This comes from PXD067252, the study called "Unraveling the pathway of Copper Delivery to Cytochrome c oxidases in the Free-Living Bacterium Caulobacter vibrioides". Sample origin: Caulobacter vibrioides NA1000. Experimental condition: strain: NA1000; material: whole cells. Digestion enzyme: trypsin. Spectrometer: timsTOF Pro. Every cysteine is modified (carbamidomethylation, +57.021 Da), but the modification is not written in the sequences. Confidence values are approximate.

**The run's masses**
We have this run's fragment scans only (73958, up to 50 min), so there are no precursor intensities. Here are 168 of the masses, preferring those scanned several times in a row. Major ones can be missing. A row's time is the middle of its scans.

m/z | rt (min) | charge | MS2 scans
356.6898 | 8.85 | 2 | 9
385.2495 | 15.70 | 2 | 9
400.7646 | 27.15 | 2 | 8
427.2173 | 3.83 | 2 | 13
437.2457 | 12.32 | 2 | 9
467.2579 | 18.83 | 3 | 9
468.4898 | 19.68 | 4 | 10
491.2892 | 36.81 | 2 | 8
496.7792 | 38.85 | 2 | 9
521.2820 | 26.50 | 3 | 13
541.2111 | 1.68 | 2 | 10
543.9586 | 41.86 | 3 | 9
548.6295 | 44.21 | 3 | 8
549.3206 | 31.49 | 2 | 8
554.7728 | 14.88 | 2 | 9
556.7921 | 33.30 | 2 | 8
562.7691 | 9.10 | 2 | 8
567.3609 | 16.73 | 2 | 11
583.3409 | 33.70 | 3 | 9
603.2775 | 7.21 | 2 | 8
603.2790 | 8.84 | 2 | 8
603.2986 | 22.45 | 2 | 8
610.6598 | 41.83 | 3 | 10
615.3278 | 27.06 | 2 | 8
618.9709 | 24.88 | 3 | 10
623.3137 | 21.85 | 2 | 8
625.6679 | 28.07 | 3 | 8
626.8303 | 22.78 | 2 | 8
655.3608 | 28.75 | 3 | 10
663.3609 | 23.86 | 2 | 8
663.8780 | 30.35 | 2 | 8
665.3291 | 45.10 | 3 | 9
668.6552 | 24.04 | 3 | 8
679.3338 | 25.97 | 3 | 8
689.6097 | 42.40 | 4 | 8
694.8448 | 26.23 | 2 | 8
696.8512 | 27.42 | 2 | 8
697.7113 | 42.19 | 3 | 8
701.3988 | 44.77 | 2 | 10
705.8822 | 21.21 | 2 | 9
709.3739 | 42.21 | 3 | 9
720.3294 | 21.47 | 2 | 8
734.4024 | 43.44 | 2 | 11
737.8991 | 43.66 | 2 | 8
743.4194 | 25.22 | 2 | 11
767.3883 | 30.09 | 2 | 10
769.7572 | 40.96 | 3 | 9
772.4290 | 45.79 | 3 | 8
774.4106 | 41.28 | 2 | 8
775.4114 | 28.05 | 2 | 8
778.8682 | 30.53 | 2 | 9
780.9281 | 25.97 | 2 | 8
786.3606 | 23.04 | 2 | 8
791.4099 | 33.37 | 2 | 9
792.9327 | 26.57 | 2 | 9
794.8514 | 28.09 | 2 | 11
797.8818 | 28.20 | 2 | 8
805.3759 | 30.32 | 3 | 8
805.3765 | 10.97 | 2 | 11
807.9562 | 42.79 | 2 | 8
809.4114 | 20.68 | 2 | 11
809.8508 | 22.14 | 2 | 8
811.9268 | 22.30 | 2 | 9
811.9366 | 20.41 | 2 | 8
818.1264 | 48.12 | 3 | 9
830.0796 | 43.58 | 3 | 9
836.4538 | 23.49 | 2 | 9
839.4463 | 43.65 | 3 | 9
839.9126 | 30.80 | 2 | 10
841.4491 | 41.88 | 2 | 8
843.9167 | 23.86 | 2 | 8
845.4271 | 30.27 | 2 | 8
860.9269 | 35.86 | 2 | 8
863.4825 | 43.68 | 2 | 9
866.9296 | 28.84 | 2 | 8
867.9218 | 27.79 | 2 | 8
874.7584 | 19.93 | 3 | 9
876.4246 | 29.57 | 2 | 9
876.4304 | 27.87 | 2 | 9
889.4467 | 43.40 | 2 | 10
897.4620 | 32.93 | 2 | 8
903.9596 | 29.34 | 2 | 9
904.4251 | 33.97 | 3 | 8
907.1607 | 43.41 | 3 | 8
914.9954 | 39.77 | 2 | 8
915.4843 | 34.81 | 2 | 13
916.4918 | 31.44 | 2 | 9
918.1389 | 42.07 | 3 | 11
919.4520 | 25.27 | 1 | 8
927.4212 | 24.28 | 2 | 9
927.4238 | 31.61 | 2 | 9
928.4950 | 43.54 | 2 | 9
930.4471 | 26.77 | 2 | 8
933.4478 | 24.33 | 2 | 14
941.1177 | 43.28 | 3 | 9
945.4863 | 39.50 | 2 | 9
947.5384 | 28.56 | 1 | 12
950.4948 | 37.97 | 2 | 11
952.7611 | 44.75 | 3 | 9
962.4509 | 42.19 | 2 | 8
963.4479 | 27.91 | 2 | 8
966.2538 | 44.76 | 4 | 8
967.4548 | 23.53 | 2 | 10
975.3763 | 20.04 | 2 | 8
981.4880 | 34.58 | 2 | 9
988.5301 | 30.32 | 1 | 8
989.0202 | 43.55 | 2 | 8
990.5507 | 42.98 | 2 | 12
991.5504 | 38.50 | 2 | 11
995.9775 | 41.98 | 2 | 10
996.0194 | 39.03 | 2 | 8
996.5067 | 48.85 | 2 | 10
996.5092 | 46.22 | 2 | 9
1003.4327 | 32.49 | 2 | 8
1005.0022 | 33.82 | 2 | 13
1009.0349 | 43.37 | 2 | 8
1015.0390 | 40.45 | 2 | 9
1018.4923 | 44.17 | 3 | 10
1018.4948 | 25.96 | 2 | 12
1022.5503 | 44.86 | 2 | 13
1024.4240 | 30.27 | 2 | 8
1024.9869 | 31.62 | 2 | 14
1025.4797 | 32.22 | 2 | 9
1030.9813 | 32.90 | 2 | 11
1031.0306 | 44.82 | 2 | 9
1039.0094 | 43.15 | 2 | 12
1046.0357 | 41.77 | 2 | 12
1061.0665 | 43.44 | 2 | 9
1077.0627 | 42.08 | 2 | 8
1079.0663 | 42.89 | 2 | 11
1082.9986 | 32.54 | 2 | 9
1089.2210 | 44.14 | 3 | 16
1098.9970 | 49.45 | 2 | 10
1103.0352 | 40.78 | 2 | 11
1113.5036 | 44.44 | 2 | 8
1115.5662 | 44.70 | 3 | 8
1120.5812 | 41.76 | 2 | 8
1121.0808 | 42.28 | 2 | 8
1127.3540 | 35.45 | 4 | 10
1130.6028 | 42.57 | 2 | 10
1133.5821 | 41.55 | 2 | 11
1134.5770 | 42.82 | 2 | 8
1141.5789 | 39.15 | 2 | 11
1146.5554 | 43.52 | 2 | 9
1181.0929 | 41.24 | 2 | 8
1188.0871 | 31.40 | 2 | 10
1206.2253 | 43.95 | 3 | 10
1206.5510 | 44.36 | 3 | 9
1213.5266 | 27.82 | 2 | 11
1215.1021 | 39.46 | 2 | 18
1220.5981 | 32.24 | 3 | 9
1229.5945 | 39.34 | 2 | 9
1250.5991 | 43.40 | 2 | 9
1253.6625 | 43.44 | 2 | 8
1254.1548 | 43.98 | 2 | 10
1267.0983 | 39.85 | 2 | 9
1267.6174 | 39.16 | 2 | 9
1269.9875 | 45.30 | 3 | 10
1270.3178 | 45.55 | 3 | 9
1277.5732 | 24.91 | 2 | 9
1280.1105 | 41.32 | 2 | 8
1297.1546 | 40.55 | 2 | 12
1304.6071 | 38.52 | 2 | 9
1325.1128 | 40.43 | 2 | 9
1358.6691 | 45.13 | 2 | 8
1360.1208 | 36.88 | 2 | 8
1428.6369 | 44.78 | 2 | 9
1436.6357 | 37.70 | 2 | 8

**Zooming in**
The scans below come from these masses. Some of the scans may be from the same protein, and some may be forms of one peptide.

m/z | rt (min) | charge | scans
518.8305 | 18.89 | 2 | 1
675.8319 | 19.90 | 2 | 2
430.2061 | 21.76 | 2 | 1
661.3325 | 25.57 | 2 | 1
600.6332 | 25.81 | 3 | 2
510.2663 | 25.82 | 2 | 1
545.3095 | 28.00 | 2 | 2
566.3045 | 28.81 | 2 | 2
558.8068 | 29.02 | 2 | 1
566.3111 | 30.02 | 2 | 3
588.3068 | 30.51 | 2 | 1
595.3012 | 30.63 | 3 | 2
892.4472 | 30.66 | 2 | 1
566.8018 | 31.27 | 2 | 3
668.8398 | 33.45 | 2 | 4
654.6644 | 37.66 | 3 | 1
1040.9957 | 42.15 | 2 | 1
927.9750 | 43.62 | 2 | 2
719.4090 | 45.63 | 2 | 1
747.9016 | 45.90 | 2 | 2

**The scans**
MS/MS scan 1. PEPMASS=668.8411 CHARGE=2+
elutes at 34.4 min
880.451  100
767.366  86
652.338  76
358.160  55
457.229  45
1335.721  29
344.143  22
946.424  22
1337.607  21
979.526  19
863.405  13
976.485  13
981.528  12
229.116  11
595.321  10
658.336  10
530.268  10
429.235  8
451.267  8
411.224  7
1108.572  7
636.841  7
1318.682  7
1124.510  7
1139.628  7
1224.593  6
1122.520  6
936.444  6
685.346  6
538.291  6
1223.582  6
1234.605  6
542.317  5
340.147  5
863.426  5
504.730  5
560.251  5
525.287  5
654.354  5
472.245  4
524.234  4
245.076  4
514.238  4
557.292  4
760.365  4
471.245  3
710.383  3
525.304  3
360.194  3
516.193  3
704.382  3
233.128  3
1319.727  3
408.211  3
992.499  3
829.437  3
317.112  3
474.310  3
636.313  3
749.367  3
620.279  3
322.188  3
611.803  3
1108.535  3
Fragment annotation:
451.267 y3
538.291 y4
595.321 y5
652.338 y6
767.366 y7
880.451 y8
979.526 y9
1108.572 y10
1223.582 y11
229.116 b2
358.160 b3
457.229 b4
685.346 b6
749.367 y7-H2O
863.426 y8-NH3
340.147 b3-H2O
429.235 a4
245.076 internal DE
317.112 internal DGGS
344.143 internal DEV
1224.593 y11 isotope
Ranking:
#1 IDEVLDGGSLYR [0.99]

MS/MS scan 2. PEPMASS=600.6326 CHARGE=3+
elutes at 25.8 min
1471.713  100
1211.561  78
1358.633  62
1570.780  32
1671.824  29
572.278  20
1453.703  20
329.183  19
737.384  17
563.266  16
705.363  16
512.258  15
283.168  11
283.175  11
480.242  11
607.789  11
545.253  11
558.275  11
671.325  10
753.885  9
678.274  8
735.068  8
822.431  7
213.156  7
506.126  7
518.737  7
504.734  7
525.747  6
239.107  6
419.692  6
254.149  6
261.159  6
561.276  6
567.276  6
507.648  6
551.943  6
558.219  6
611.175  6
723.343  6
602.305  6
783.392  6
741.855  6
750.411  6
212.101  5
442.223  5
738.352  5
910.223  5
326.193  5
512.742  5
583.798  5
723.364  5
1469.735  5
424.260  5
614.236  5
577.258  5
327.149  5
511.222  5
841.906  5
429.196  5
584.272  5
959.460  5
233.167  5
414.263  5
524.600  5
Fragment annotation:
512.258 y4
1211.561 y10
1358.633 y11
1471.713 y12
1570.780 y13
1671.824 y14
329.183 b4
1453.703 y12-H2O
212.101 b3-H2O
424.260 b5-H2O
233.167 internal LF-CO
261.159 internal LF
Ranking:
#1 GATVLFSTHVM[+15.9949]QHAER [0.90]

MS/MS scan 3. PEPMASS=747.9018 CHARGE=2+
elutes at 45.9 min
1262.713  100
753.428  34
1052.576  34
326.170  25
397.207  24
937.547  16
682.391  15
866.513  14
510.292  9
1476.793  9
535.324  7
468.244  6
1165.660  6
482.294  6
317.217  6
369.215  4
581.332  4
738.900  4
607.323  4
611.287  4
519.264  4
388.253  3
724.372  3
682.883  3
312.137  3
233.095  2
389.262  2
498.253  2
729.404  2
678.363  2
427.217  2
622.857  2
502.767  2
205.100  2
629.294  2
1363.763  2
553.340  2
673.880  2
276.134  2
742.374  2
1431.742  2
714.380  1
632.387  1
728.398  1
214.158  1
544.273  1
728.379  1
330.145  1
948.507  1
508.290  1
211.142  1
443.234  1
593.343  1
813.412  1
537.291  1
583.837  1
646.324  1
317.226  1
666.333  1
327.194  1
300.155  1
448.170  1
Fragment annotation:
317.217 y3
388.253 y4
535.324 y5
682.391 y6
753.428 y7
866.513 y8
937.547 y9
1052.576 y10
1165.660 y11
1262.713 y12
1363.763 y13
233.095 b2
330.145 b3
443.234 b4
629.294 b6
742.374 b7
813.412 b8
622.857 y12-H2O++
312.137 b3-H2O
611.287 b6-H2O
724.372 b7-H2O
205.100 a2
714.380 a7
738.900 precursor-H2O++
211.142 internal PI
276.134 internal FAG
300.155 internal IDA
326.170 internal PID
397.207 internal PIDA
427.217 internal TPID
510.292 internal PIDAI
581.332 internal PIDAIA
Ranking:
#1 MTPIDAIAFFAGLK [0.99]

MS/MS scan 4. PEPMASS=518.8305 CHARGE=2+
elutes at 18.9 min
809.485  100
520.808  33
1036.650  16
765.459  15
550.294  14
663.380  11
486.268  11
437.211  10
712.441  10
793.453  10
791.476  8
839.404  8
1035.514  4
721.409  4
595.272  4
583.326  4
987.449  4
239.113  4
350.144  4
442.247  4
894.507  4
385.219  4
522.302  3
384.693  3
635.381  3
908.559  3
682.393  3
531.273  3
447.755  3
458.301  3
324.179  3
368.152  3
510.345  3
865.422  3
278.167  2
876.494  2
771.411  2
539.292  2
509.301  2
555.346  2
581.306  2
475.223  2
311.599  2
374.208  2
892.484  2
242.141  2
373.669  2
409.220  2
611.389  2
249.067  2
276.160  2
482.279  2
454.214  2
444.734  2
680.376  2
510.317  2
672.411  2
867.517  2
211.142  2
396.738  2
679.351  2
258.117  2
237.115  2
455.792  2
Fragment annotation:
510.345 y4
611.389 y5
712.441 y6
809.485 y7
908.559 y8
791.476 y7-H2O
396.738 y7-NH3++
211.142 b2-NH3
509.301 b5-H2O
324.179 b6-NH3++
510.317 precursor-NH3++
1036.650 precursor
663.380 internal PTTHIL
Ranking:
#1 KVPTTHILK [0.99]

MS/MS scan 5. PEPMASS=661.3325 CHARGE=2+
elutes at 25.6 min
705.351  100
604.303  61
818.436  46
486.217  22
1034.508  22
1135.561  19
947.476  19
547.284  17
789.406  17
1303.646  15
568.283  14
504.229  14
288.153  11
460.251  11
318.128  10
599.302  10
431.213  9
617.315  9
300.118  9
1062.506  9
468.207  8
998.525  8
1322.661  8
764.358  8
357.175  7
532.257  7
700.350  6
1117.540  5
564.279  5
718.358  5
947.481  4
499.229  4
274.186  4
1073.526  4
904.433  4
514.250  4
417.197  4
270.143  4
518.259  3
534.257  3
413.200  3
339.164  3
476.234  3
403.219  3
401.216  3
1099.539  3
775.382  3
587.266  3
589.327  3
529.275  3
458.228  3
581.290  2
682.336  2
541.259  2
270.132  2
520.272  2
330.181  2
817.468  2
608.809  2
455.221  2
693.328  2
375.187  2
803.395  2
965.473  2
Fragment annotation:
274.186 y2
460.251 y4
547.284 y5
604.303 y6
705.351 y7
818.436 y8
947.481 y9
1034.508 y10
1135.561 y11
568.283 y11++
288.153 b3
375.187 b4
504.229 b5
617.315 b6
718.358 b7
775.382 b8
529.275 y5-H2O
1117.540 y11-H2O
608.809 y12-H2O++
270.143 b3-H2O
357.175 b4-H2O
486.217 b5-H2O
599.302 b6-H2O
700.350 b7-H2O
476.234 a5
300.118 internal TSE-H2O
318.128 internal TSE
417.197 internal VTSE
431.213 internal TSEI
Ranking:
#1 SVTSEITGSGEVR [0.99]

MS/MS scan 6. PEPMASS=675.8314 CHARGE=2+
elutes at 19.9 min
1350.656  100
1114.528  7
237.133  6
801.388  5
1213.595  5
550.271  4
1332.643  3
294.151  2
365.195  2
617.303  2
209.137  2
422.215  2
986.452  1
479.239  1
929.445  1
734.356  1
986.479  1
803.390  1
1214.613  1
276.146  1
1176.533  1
Fragment annotation:
617.303 y5
801.388 y7
929.445 y9
986.479 y10
1114.528 y12
1213.595 y13
237.133 b2
294.151 b3
365.195 b4
422.215 b5
479.239 b6
550.271 b7
734.356 b9
1176.533 b13
276.146 b3-H2O
209.137 a2
1350.656 precursor
Ranking:
#1 HVGAGGAPSPMVDR [0.99]

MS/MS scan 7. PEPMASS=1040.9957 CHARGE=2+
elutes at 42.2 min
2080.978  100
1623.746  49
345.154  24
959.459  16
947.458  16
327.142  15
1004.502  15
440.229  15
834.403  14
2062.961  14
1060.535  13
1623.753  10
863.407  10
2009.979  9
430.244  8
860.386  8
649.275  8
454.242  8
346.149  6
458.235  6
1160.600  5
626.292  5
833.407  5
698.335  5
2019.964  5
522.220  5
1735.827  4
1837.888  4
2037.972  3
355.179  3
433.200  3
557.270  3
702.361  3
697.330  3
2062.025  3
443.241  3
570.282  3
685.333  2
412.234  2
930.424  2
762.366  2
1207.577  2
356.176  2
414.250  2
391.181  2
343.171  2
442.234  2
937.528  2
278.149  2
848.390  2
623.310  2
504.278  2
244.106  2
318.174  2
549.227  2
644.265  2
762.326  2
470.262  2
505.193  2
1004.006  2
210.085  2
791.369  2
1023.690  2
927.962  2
Fragment annotation:
318.174 y3
433.200 y4
649.275 y6
762.366 y7
863.407 y8
1207.577 y12
1623.746 y16
1837.888 y18
244.106 b2
345.154 b3
458.235 b4
702.361 b6
327.142 b3-H2O
440.229 b4-H2O
430.244 a4
2080.978 precursor
Ranking:
#1 GWTIPFGDSASVTITDDNGK [0.99]

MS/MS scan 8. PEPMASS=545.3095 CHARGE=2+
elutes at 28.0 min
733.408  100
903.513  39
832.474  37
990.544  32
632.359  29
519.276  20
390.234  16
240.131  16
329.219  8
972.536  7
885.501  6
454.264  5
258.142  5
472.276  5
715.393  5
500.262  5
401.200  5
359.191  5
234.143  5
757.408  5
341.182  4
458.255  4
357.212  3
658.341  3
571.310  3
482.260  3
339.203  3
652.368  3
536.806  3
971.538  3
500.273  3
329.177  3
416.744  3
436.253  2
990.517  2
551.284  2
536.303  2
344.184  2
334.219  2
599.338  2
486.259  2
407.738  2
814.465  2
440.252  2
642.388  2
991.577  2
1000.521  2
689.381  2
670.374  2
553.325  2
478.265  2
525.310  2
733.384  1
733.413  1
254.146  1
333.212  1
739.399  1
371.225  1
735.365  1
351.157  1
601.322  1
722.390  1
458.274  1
Fragment annotation:
234.143 y2
333.212 y3
390.234 y4
519.276 y5
632.359 y6
733.408 y7
832.474 y8
416.744 y8++
903.513 y9
990.544 y10
258.142 b3
357.212 b4
458.255 b5
757.408 b8
715.393 y7-H2O
814.465 y8-H2O
407.738 y8-H2O++
885.501 y9-H2O
972.536 y10-H2O
240.131 b3-H2O
339.203 b4-H2O
440.252 b5-H2O
739.399 b8-H2O
329.219 a4
536.303 precursor-H2O++
344.184 internal TLE
359.191 internal SAVT
401.200 internal TLEG
536.806 precursor-H2O++ isotope
Ranking:
#1 VSAVTLEGVSK [0.99]

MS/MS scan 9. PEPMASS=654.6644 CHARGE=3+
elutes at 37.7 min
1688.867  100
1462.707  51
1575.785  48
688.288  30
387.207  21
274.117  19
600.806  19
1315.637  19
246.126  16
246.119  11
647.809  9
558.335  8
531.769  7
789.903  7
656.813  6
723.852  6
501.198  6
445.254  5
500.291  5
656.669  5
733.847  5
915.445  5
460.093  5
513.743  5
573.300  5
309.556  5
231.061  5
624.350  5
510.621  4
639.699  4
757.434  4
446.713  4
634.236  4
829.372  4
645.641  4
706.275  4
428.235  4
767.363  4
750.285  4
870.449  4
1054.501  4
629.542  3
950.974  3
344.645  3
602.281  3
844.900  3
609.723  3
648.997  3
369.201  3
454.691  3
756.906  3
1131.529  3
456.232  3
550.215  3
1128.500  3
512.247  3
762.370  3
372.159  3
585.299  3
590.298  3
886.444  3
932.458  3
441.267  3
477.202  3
Fragment annotation:
445.254 y4
558.335 y5
757.434 y7
600.806 y11++
1315.637 y12
1462.707 y13
1575.785 y14
1688.867 y15
387.207 b3
500.291 b4
369.201 b3-H2O
246.126 a2
648.997 precursor-NH3+++
231.061 internal DD
Ranking:
#1 CILLFDGRDDQALAQAR [0.99]

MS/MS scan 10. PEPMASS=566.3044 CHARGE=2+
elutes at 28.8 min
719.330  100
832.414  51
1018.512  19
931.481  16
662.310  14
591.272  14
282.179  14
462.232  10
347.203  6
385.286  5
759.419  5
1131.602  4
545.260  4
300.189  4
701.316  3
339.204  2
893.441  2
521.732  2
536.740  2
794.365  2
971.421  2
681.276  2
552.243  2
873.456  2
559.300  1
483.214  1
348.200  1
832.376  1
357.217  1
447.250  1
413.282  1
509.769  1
Fragment annotation:
347.203 y3
462.232 y4
591.272 y5
662.310 y6
719.330 y7
832.414 y8
931.481 y9
1018.512 y10
300.189 b3
701.316 y7-H2O
282.179 b3-H2O
1131.602 precursor
Ranking:
#1 ISVLGAEDATR [0.99]

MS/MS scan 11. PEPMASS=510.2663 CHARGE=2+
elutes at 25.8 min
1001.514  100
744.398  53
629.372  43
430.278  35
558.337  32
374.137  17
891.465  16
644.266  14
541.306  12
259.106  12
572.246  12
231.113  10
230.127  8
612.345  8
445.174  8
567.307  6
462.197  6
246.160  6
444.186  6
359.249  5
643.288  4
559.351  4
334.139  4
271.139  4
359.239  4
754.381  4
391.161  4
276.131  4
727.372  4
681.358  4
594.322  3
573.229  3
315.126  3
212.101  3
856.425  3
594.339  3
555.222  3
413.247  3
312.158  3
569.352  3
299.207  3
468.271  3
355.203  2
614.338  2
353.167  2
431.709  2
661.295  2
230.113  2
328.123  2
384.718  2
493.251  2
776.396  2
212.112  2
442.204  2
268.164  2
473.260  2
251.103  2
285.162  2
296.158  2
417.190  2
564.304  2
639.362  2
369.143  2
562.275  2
Fragment annotation:
246.160 y2
359.239 y3
430.278 y4
558.337 y5
629.372 y6
744.398 y7
891.465 y8
276.131 b2
391.161 b3
462.197 b4
661.295 b6
413.247 y4-NH3
541.306 y5-NH3
612.345 y6-NH3
727.372 y7-NH3
259.106 b2-NH3
374.137 b3-NH3
444.186 b4-H2O
445.174 b4-NH3
572.246 b5-H2O
573.229 b5-NH3
643.288 b6-H2O
644.266 b6-NH3
271.139 internal AQA
334.139 internal FDA
Ranking:
#1 QFDAQAIAR [0.99]

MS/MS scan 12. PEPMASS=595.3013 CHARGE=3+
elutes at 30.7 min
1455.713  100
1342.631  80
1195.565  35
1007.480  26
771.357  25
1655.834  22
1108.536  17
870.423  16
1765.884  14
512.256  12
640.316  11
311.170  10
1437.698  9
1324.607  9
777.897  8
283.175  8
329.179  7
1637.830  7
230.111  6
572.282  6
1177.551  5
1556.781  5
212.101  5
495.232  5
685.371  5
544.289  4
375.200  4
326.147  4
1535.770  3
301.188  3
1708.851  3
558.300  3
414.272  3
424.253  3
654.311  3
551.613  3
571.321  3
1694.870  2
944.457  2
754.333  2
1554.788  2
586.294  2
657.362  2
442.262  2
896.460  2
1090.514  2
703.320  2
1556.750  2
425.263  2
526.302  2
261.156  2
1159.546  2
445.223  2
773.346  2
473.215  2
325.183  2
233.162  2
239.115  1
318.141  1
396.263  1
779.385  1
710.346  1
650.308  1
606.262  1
Relative to scan 2, this peptide measures about 15.99 Da lighter. Shared peaks include that scan's b4 and y4. Moved by the same mass: scan 2's y10 to 1195.565, y11 to 1342.631, y12 to 1455.713, y13 to 1554.788, y14 to 1655.834.
Fragment annotation:
375.200 y3
512.256 y4
640.316 y5
771.357 y6
870.423 y7
1007.480 y8
1108.536 y9
1195.565 y10
1342.631 y11
1455.713 y12
1554.788 y13
777.897 y13++
1655.834 y14
230.111 b3
329.179 b4
442.262 b5
495.232 y4-NH3
754.333 y6-NH3
1090.514 y9-H2O
1177.551 y10-H2O
1324.607 y11-H2O
1437.698 y12-H2O
1637.830 y14-H2O
1708.851 y15-H2O
212.101 b3-H2O
311.170 b4-H2O
424.253 b5-H2O
571.321 b6-H2O
896.460 b9-H2O
301.188 a4
414.272 a5
239.115 internal TH
326.147 internal STH
473.215 internal FSTH
Ranking:
#1 GATVLFSTHVMQHAER [0.99]

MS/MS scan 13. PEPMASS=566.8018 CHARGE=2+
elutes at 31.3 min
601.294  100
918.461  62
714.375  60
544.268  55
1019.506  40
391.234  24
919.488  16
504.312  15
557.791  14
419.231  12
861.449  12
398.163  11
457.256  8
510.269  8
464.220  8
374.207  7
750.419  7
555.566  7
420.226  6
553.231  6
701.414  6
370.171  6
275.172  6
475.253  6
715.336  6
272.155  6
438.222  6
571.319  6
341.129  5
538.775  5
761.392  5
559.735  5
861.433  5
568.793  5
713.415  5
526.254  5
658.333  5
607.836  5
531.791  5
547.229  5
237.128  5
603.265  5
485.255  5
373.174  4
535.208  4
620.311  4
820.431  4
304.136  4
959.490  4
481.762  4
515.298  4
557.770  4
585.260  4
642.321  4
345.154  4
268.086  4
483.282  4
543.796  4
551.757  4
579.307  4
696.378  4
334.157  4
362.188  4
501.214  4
Fragment annotation:
275.172 y3
544.268 y6
601.294 y7
714.375 y8
861.449 y9
918.461 y10
1019.506 y11
510.269 y11++
419.231 b4
571.319 b6-H2O
391.234 a4
557.791 precursor-H2O++
Ranking:
#1 ITGFLGPN[+0.9840]GAGK [0.90]

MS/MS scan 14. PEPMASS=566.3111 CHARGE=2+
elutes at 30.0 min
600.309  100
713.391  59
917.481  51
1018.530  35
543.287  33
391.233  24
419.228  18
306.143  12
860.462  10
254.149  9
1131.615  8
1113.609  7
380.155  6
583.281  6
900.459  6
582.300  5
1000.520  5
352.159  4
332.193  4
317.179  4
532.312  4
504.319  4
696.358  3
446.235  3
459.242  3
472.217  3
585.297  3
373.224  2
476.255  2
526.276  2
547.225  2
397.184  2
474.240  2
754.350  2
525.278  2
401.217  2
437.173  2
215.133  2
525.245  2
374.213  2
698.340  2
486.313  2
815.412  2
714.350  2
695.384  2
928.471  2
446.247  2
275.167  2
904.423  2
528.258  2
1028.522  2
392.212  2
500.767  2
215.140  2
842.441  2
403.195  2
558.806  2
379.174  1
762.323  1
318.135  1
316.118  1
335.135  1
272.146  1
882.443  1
Compared with scan 13, the neutral mass is about 0.98 Da lighter. The peaks in common include scan 13's b4 and y3. Moved by the same mass: that scan's y6 to 543.287, y7 to 600.309, y8 to 713.391, y9 to 860.462, y10 to 917.481.
Fragment annotation:
275.167 y3
332.193 y4
446.235 y5
543.287 y6
272.146 y6++
600.309 y7
713.391 y8
860.462 y9
917.481 y10
459.242 y10++
1018.530 y11
215.140 b2
419.228 b4
532.312 b5
583.281 y7-NH3
900.459 y10-NH3
1000.520 y11-H2O
500.767 y11-H2O++
254.149 b3-H2O
401.217 b4-H2O
391.233 a4
504.319 a5
1131.615 precursor
306.143 internal TGF
397.184 internal PNGAG
Ranking:
#1 ITGFLGPNGAGK [0.99]

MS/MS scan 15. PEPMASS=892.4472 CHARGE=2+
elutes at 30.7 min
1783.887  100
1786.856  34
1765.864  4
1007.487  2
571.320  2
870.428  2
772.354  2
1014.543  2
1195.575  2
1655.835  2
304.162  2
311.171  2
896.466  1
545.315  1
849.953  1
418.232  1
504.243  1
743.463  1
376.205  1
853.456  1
The same neutral mass as scan 12, in a different charge state and at about the same time. Recurring here: scan 12's y7, y8, y10 and y14.
Fragment annotation:
304.162 y2
870.428 y7
1007.487 y8
504.243 y8++
1195.575 y10
1655.835 y14
311.171 b4-H2O
571.320 b6-H2O
896.466 b9-H2O
1783.887 precursor
Ranking:
#1 GATVLFSTHVMQHAER [0.90]

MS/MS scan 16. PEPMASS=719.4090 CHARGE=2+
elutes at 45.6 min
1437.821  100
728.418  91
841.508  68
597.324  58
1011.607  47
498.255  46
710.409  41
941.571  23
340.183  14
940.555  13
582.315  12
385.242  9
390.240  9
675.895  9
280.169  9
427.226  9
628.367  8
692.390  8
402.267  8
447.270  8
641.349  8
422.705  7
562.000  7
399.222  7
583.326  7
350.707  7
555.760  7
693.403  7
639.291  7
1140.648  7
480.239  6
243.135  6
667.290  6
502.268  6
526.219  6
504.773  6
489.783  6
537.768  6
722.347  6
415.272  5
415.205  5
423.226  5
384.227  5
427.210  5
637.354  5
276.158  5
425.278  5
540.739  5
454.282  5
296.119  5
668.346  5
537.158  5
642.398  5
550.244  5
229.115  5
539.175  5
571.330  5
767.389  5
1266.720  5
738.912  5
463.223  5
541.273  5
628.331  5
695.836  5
Fragment annotation:
276.158 y2
728.418 y6
841.508 y7
1011.607 y9
1140.648 y10
675.895 y12++
498.255 b5
597.324 b6
710.409 b7
280.169 b3-H2O
480.239 b5-H2O
692.390 b7-H2O
1437.821 precursor
243.135 internal LE
582.315 internal PELLE
Ranking:
#1 SPLEAVLPELLEK [0.99]

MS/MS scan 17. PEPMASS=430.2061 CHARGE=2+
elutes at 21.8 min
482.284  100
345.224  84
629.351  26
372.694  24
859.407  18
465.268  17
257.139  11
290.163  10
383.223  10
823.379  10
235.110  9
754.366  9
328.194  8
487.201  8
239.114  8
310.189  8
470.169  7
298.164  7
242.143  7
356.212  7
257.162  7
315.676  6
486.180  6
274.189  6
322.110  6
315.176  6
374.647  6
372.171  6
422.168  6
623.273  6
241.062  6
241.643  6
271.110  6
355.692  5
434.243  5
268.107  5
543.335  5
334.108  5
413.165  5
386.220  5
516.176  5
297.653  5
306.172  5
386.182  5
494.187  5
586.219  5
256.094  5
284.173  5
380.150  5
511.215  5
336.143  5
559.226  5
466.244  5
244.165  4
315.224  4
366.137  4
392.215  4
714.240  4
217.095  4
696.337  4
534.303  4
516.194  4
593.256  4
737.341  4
Fragment annotation:
274.189 y2
345.224 y3
482.284 y4
241.643 y4++
629.351 y5
315.176 y5++
372.694 y6++
586.219 b5
257.162 y2-NH3
328.194 y3-NH3
859.407 precursor
Ranking:
#1 DDFHAVR [0.98]

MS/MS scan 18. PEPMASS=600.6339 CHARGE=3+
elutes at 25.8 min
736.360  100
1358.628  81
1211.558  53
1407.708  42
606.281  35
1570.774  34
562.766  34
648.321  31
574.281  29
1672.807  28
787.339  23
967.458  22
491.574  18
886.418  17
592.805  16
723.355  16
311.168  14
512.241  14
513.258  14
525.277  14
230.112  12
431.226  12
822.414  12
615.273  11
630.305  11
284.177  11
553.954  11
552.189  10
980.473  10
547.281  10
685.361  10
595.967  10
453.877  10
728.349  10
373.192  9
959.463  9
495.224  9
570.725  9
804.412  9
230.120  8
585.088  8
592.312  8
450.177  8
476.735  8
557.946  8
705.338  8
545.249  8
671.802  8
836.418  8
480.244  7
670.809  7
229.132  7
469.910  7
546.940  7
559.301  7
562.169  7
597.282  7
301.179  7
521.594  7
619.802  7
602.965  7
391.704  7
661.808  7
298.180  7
Same precursor as scan 2 and at about the same time. The peaks in common include scan 2's y10, y11 and y13.
Fragment annotation:
886.418 y7
512.241 y8++
562.766 y9++
1211.558 y10
606.281 y10++
1358.628 y11
736.360 y12++
1570.774 y13
836.418 y14++
557.946 y14+++
230.112 b3
495.224 y4-NH3
723.355 y6-CH4SO
822.414 y7-CH4SO
480.244 y8-CH4SO++
574.281 y10-CH4SO++
597.282 y10-H2O++
670.809 y11-H2O++
1407.708 y12-CH4SO
804.412 y14-CH4SO++
311.168 b4-H2O
Ranking:
#1 GATVLFSTHVM[+15.9949]QHAER [0.99]

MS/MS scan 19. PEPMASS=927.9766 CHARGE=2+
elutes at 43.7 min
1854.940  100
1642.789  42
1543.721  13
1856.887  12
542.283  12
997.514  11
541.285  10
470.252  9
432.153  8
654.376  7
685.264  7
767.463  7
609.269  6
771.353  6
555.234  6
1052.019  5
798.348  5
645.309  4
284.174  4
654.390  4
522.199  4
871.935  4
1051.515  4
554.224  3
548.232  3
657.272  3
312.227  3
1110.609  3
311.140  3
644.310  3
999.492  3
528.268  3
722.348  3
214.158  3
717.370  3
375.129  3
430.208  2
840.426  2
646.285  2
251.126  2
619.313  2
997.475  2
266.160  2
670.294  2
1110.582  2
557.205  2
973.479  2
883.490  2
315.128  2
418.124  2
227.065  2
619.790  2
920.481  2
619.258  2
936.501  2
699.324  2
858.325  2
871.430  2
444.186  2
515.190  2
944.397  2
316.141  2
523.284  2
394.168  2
Fragment annotation:
284.174 y2
470.252 y3
541.285 y4
654.376 y5
767.463 y6
997.514 y8
1110.582 y9
1543.721 y13
1642.789 y14
871.430 y15++
312.227 b3
644.310 b6
973.479 b9
266.160 y2-H2O
840.426 b8-H2O
1854.940 precursor
432.153 internal VGCD
871.935 y15++ isotope
Ranking:
#1 LVVGCDTIDDLLAWHK [0.99]

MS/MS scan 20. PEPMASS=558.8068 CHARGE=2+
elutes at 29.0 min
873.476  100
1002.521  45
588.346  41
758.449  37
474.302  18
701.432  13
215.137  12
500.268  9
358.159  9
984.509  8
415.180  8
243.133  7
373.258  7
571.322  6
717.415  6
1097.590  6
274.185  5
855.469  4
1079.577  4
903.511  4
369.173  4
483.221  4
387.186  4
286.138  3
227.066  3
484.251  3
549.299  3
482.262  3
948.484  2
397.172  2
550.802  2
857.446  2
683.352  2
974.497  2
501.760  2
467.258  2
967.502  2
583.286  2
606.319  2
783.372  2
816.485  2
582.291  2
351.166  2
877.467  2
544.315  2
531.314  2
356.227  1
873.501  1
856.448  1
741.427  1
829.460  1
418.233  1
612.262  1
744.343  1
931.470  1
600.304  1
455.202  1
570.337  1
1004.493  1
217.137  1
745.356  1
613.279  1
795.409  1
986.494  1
Fragment annotation: no ion series assigned
Ranking: none found
Several fragments fit a peptide of similar m/z: IEDGLNTVVR (2+, m/z 558.31): b2 243.133, y2 274.185, b3 358.159, y3 373.258, b4 415.180, y4 474.302, y5 588.346, y6 701.432, y7 758.449, y8 873.476, y9 1002.521

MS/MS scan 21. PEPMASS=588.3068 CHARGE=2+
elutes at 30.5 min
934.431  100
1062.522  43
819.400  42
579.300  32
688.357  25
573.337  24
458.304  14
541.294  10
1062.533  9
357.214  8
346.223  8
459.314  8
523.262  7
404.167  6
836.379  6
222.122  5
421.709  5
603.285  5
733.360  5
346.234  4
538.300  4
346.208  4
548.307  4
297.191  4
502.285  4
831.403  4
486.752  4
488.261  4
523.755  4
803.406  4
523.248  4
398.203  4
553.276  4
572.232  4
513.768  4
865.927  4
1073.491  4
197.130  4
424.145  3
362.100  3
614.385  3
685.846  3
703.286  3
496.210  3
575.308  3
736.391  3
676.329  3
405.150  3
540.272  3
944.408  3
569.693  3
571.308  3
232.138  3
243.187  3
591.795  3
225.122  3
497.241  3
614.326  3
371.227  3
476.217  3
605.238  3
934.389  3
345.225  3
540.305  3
Fragment annotation:
232.138 y2
345.225 y3
458.304 y4
573.337 y5
688.357 y6
819.400 y7
934.431 y8
1062.522 y9
357.214 b3
488.261 b4
603.285 b5
831.403 b7
523.248 y9-NH3++
579.300 precursor-H2O++
362.100 internal DMD
Ranking:
#1 LKDMDDLIGR [0.99]

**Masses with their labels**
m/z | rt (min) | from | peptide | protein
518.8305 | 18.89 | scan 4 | KVPTTHILK | HipA-related phosphatidylinositol 3/4-kinase (A0A0H3CA27)
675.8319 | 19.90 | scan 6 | HVGAGGAPSPMVDR | Pectin lyase-related protein (A0A0H3CDA9)
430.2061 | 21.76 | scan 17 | DDFHAVR | ABC transporter ATP-binding protein (A0A0H3CC83)
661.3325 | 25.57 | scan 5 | SVTSEITGSGEVR | Pectin lyase-related protein (A0A0H3CDA9)
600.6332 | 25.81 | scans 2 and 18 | GATVLFSTHVM[+15.9949]QHAER | ABC transporter ATP-binding protein (A0A0H3CC83)
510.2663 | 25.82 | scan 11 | QFDAQAIAR | HipA-related phosphatidylinositol 3/4-kinase (A0A0H3CA27)
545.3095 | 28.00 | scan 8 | VSAVTLEGVSK | ABC transporter ATP-binding protein (A0A0H3CC83)
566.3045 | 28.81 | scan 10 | ISVLGAEDATR | ABC transporter ATP-binding protein (A0A0H3CC83)
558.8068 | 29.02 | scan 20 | not assigned | -
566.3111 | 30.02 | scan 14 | ITGFLGPNGAGK | ABC transporter ATP-binding protein (A0A0H3CC83)
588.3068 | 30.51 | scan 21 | LKDMDDLIGR | HipA-related phosphatidylinositol 3/4-kinase (A0A0H3CA27)
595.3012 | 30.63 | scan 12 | GATVLFSTHVMQHAER | ABC transporter ATP-binding protein (A0A0H3CC83)
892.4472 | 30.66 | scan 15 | GATVLFSTHVMQHAER | ABC transporter ATP-binding protein (A0A0H3CC83)
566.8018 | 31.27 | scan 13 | ITGFLGPN[+0.9840]GAGK | ABC transporter ATP-binding protein (A0A0H3CC83)
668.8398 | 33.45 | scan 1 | IDEVLDGGSLYR | Conserved hypothetical cytosolic protein (A0A0H3C9C8)
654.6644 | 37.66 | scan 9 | CILLFDGRDDQALAQAR | DNA polymerase III, chi subunit (A0A0H3C8Z4)
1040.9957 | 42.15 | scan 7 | GWTIPFGDSASVTITDDNGK | Pectin lyase-related protein (A0A0H3CDA9)
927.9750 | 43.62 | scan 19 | LVVGCDTIDDLLAWHK | Conserved hypothetical cytosolic protein (A0A0H3C9C8)
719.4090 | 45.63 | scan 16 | SPLEAVLPELLEK | DNA polymerase III, chi subunit (A0A0H3C8Z4)
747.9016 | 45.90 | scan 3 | MTPIDAIAFFAGLK | ABC transporter ATP-binding protein (A0A0H3CC83)

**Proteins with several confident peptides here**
- Scans 1 and 19: 2 peptides of Conserved hypothetical cytosolic protein (CCNA_02249, A0A0H3C9C8). These scans cover residues 8-23 and 39-50 of its 132 residues.
- Scans 2, 3, 8, 10, 12, 13, 14, 15, 17 and 18: 6 peptides of ABC transporter ATP-binding protein (CCNA_03408, A0A0H3CC83). These scans cover residues 2-12, 15-21, 32-43, 61-71, 89-102 and 182-197 of its 305 residues.
- Scans 4, 11 and 21: 3 peptides of HipA-related phosphatidylinositol 3/4-kinase (CCNA_02821, A0A0H3CA27). These scans cover residues 179-187, 271-279 and 404-413 of its 444 residues.
- Scans 5, 6 and 7: 3 peptides of Pectin lyase-related protein (CCNA_03521, A0A0H3CDA9). These scans cover residues 43-62, 69-82 and 263-275 of its 278 residues.
- Scans 9 and 16: 2 peptides of DNA polymerase III, chi subunit (CCNA_01764, A0A0H3C8Z4). These scans cover residues 16-28 and 109-125 of its 153 residues.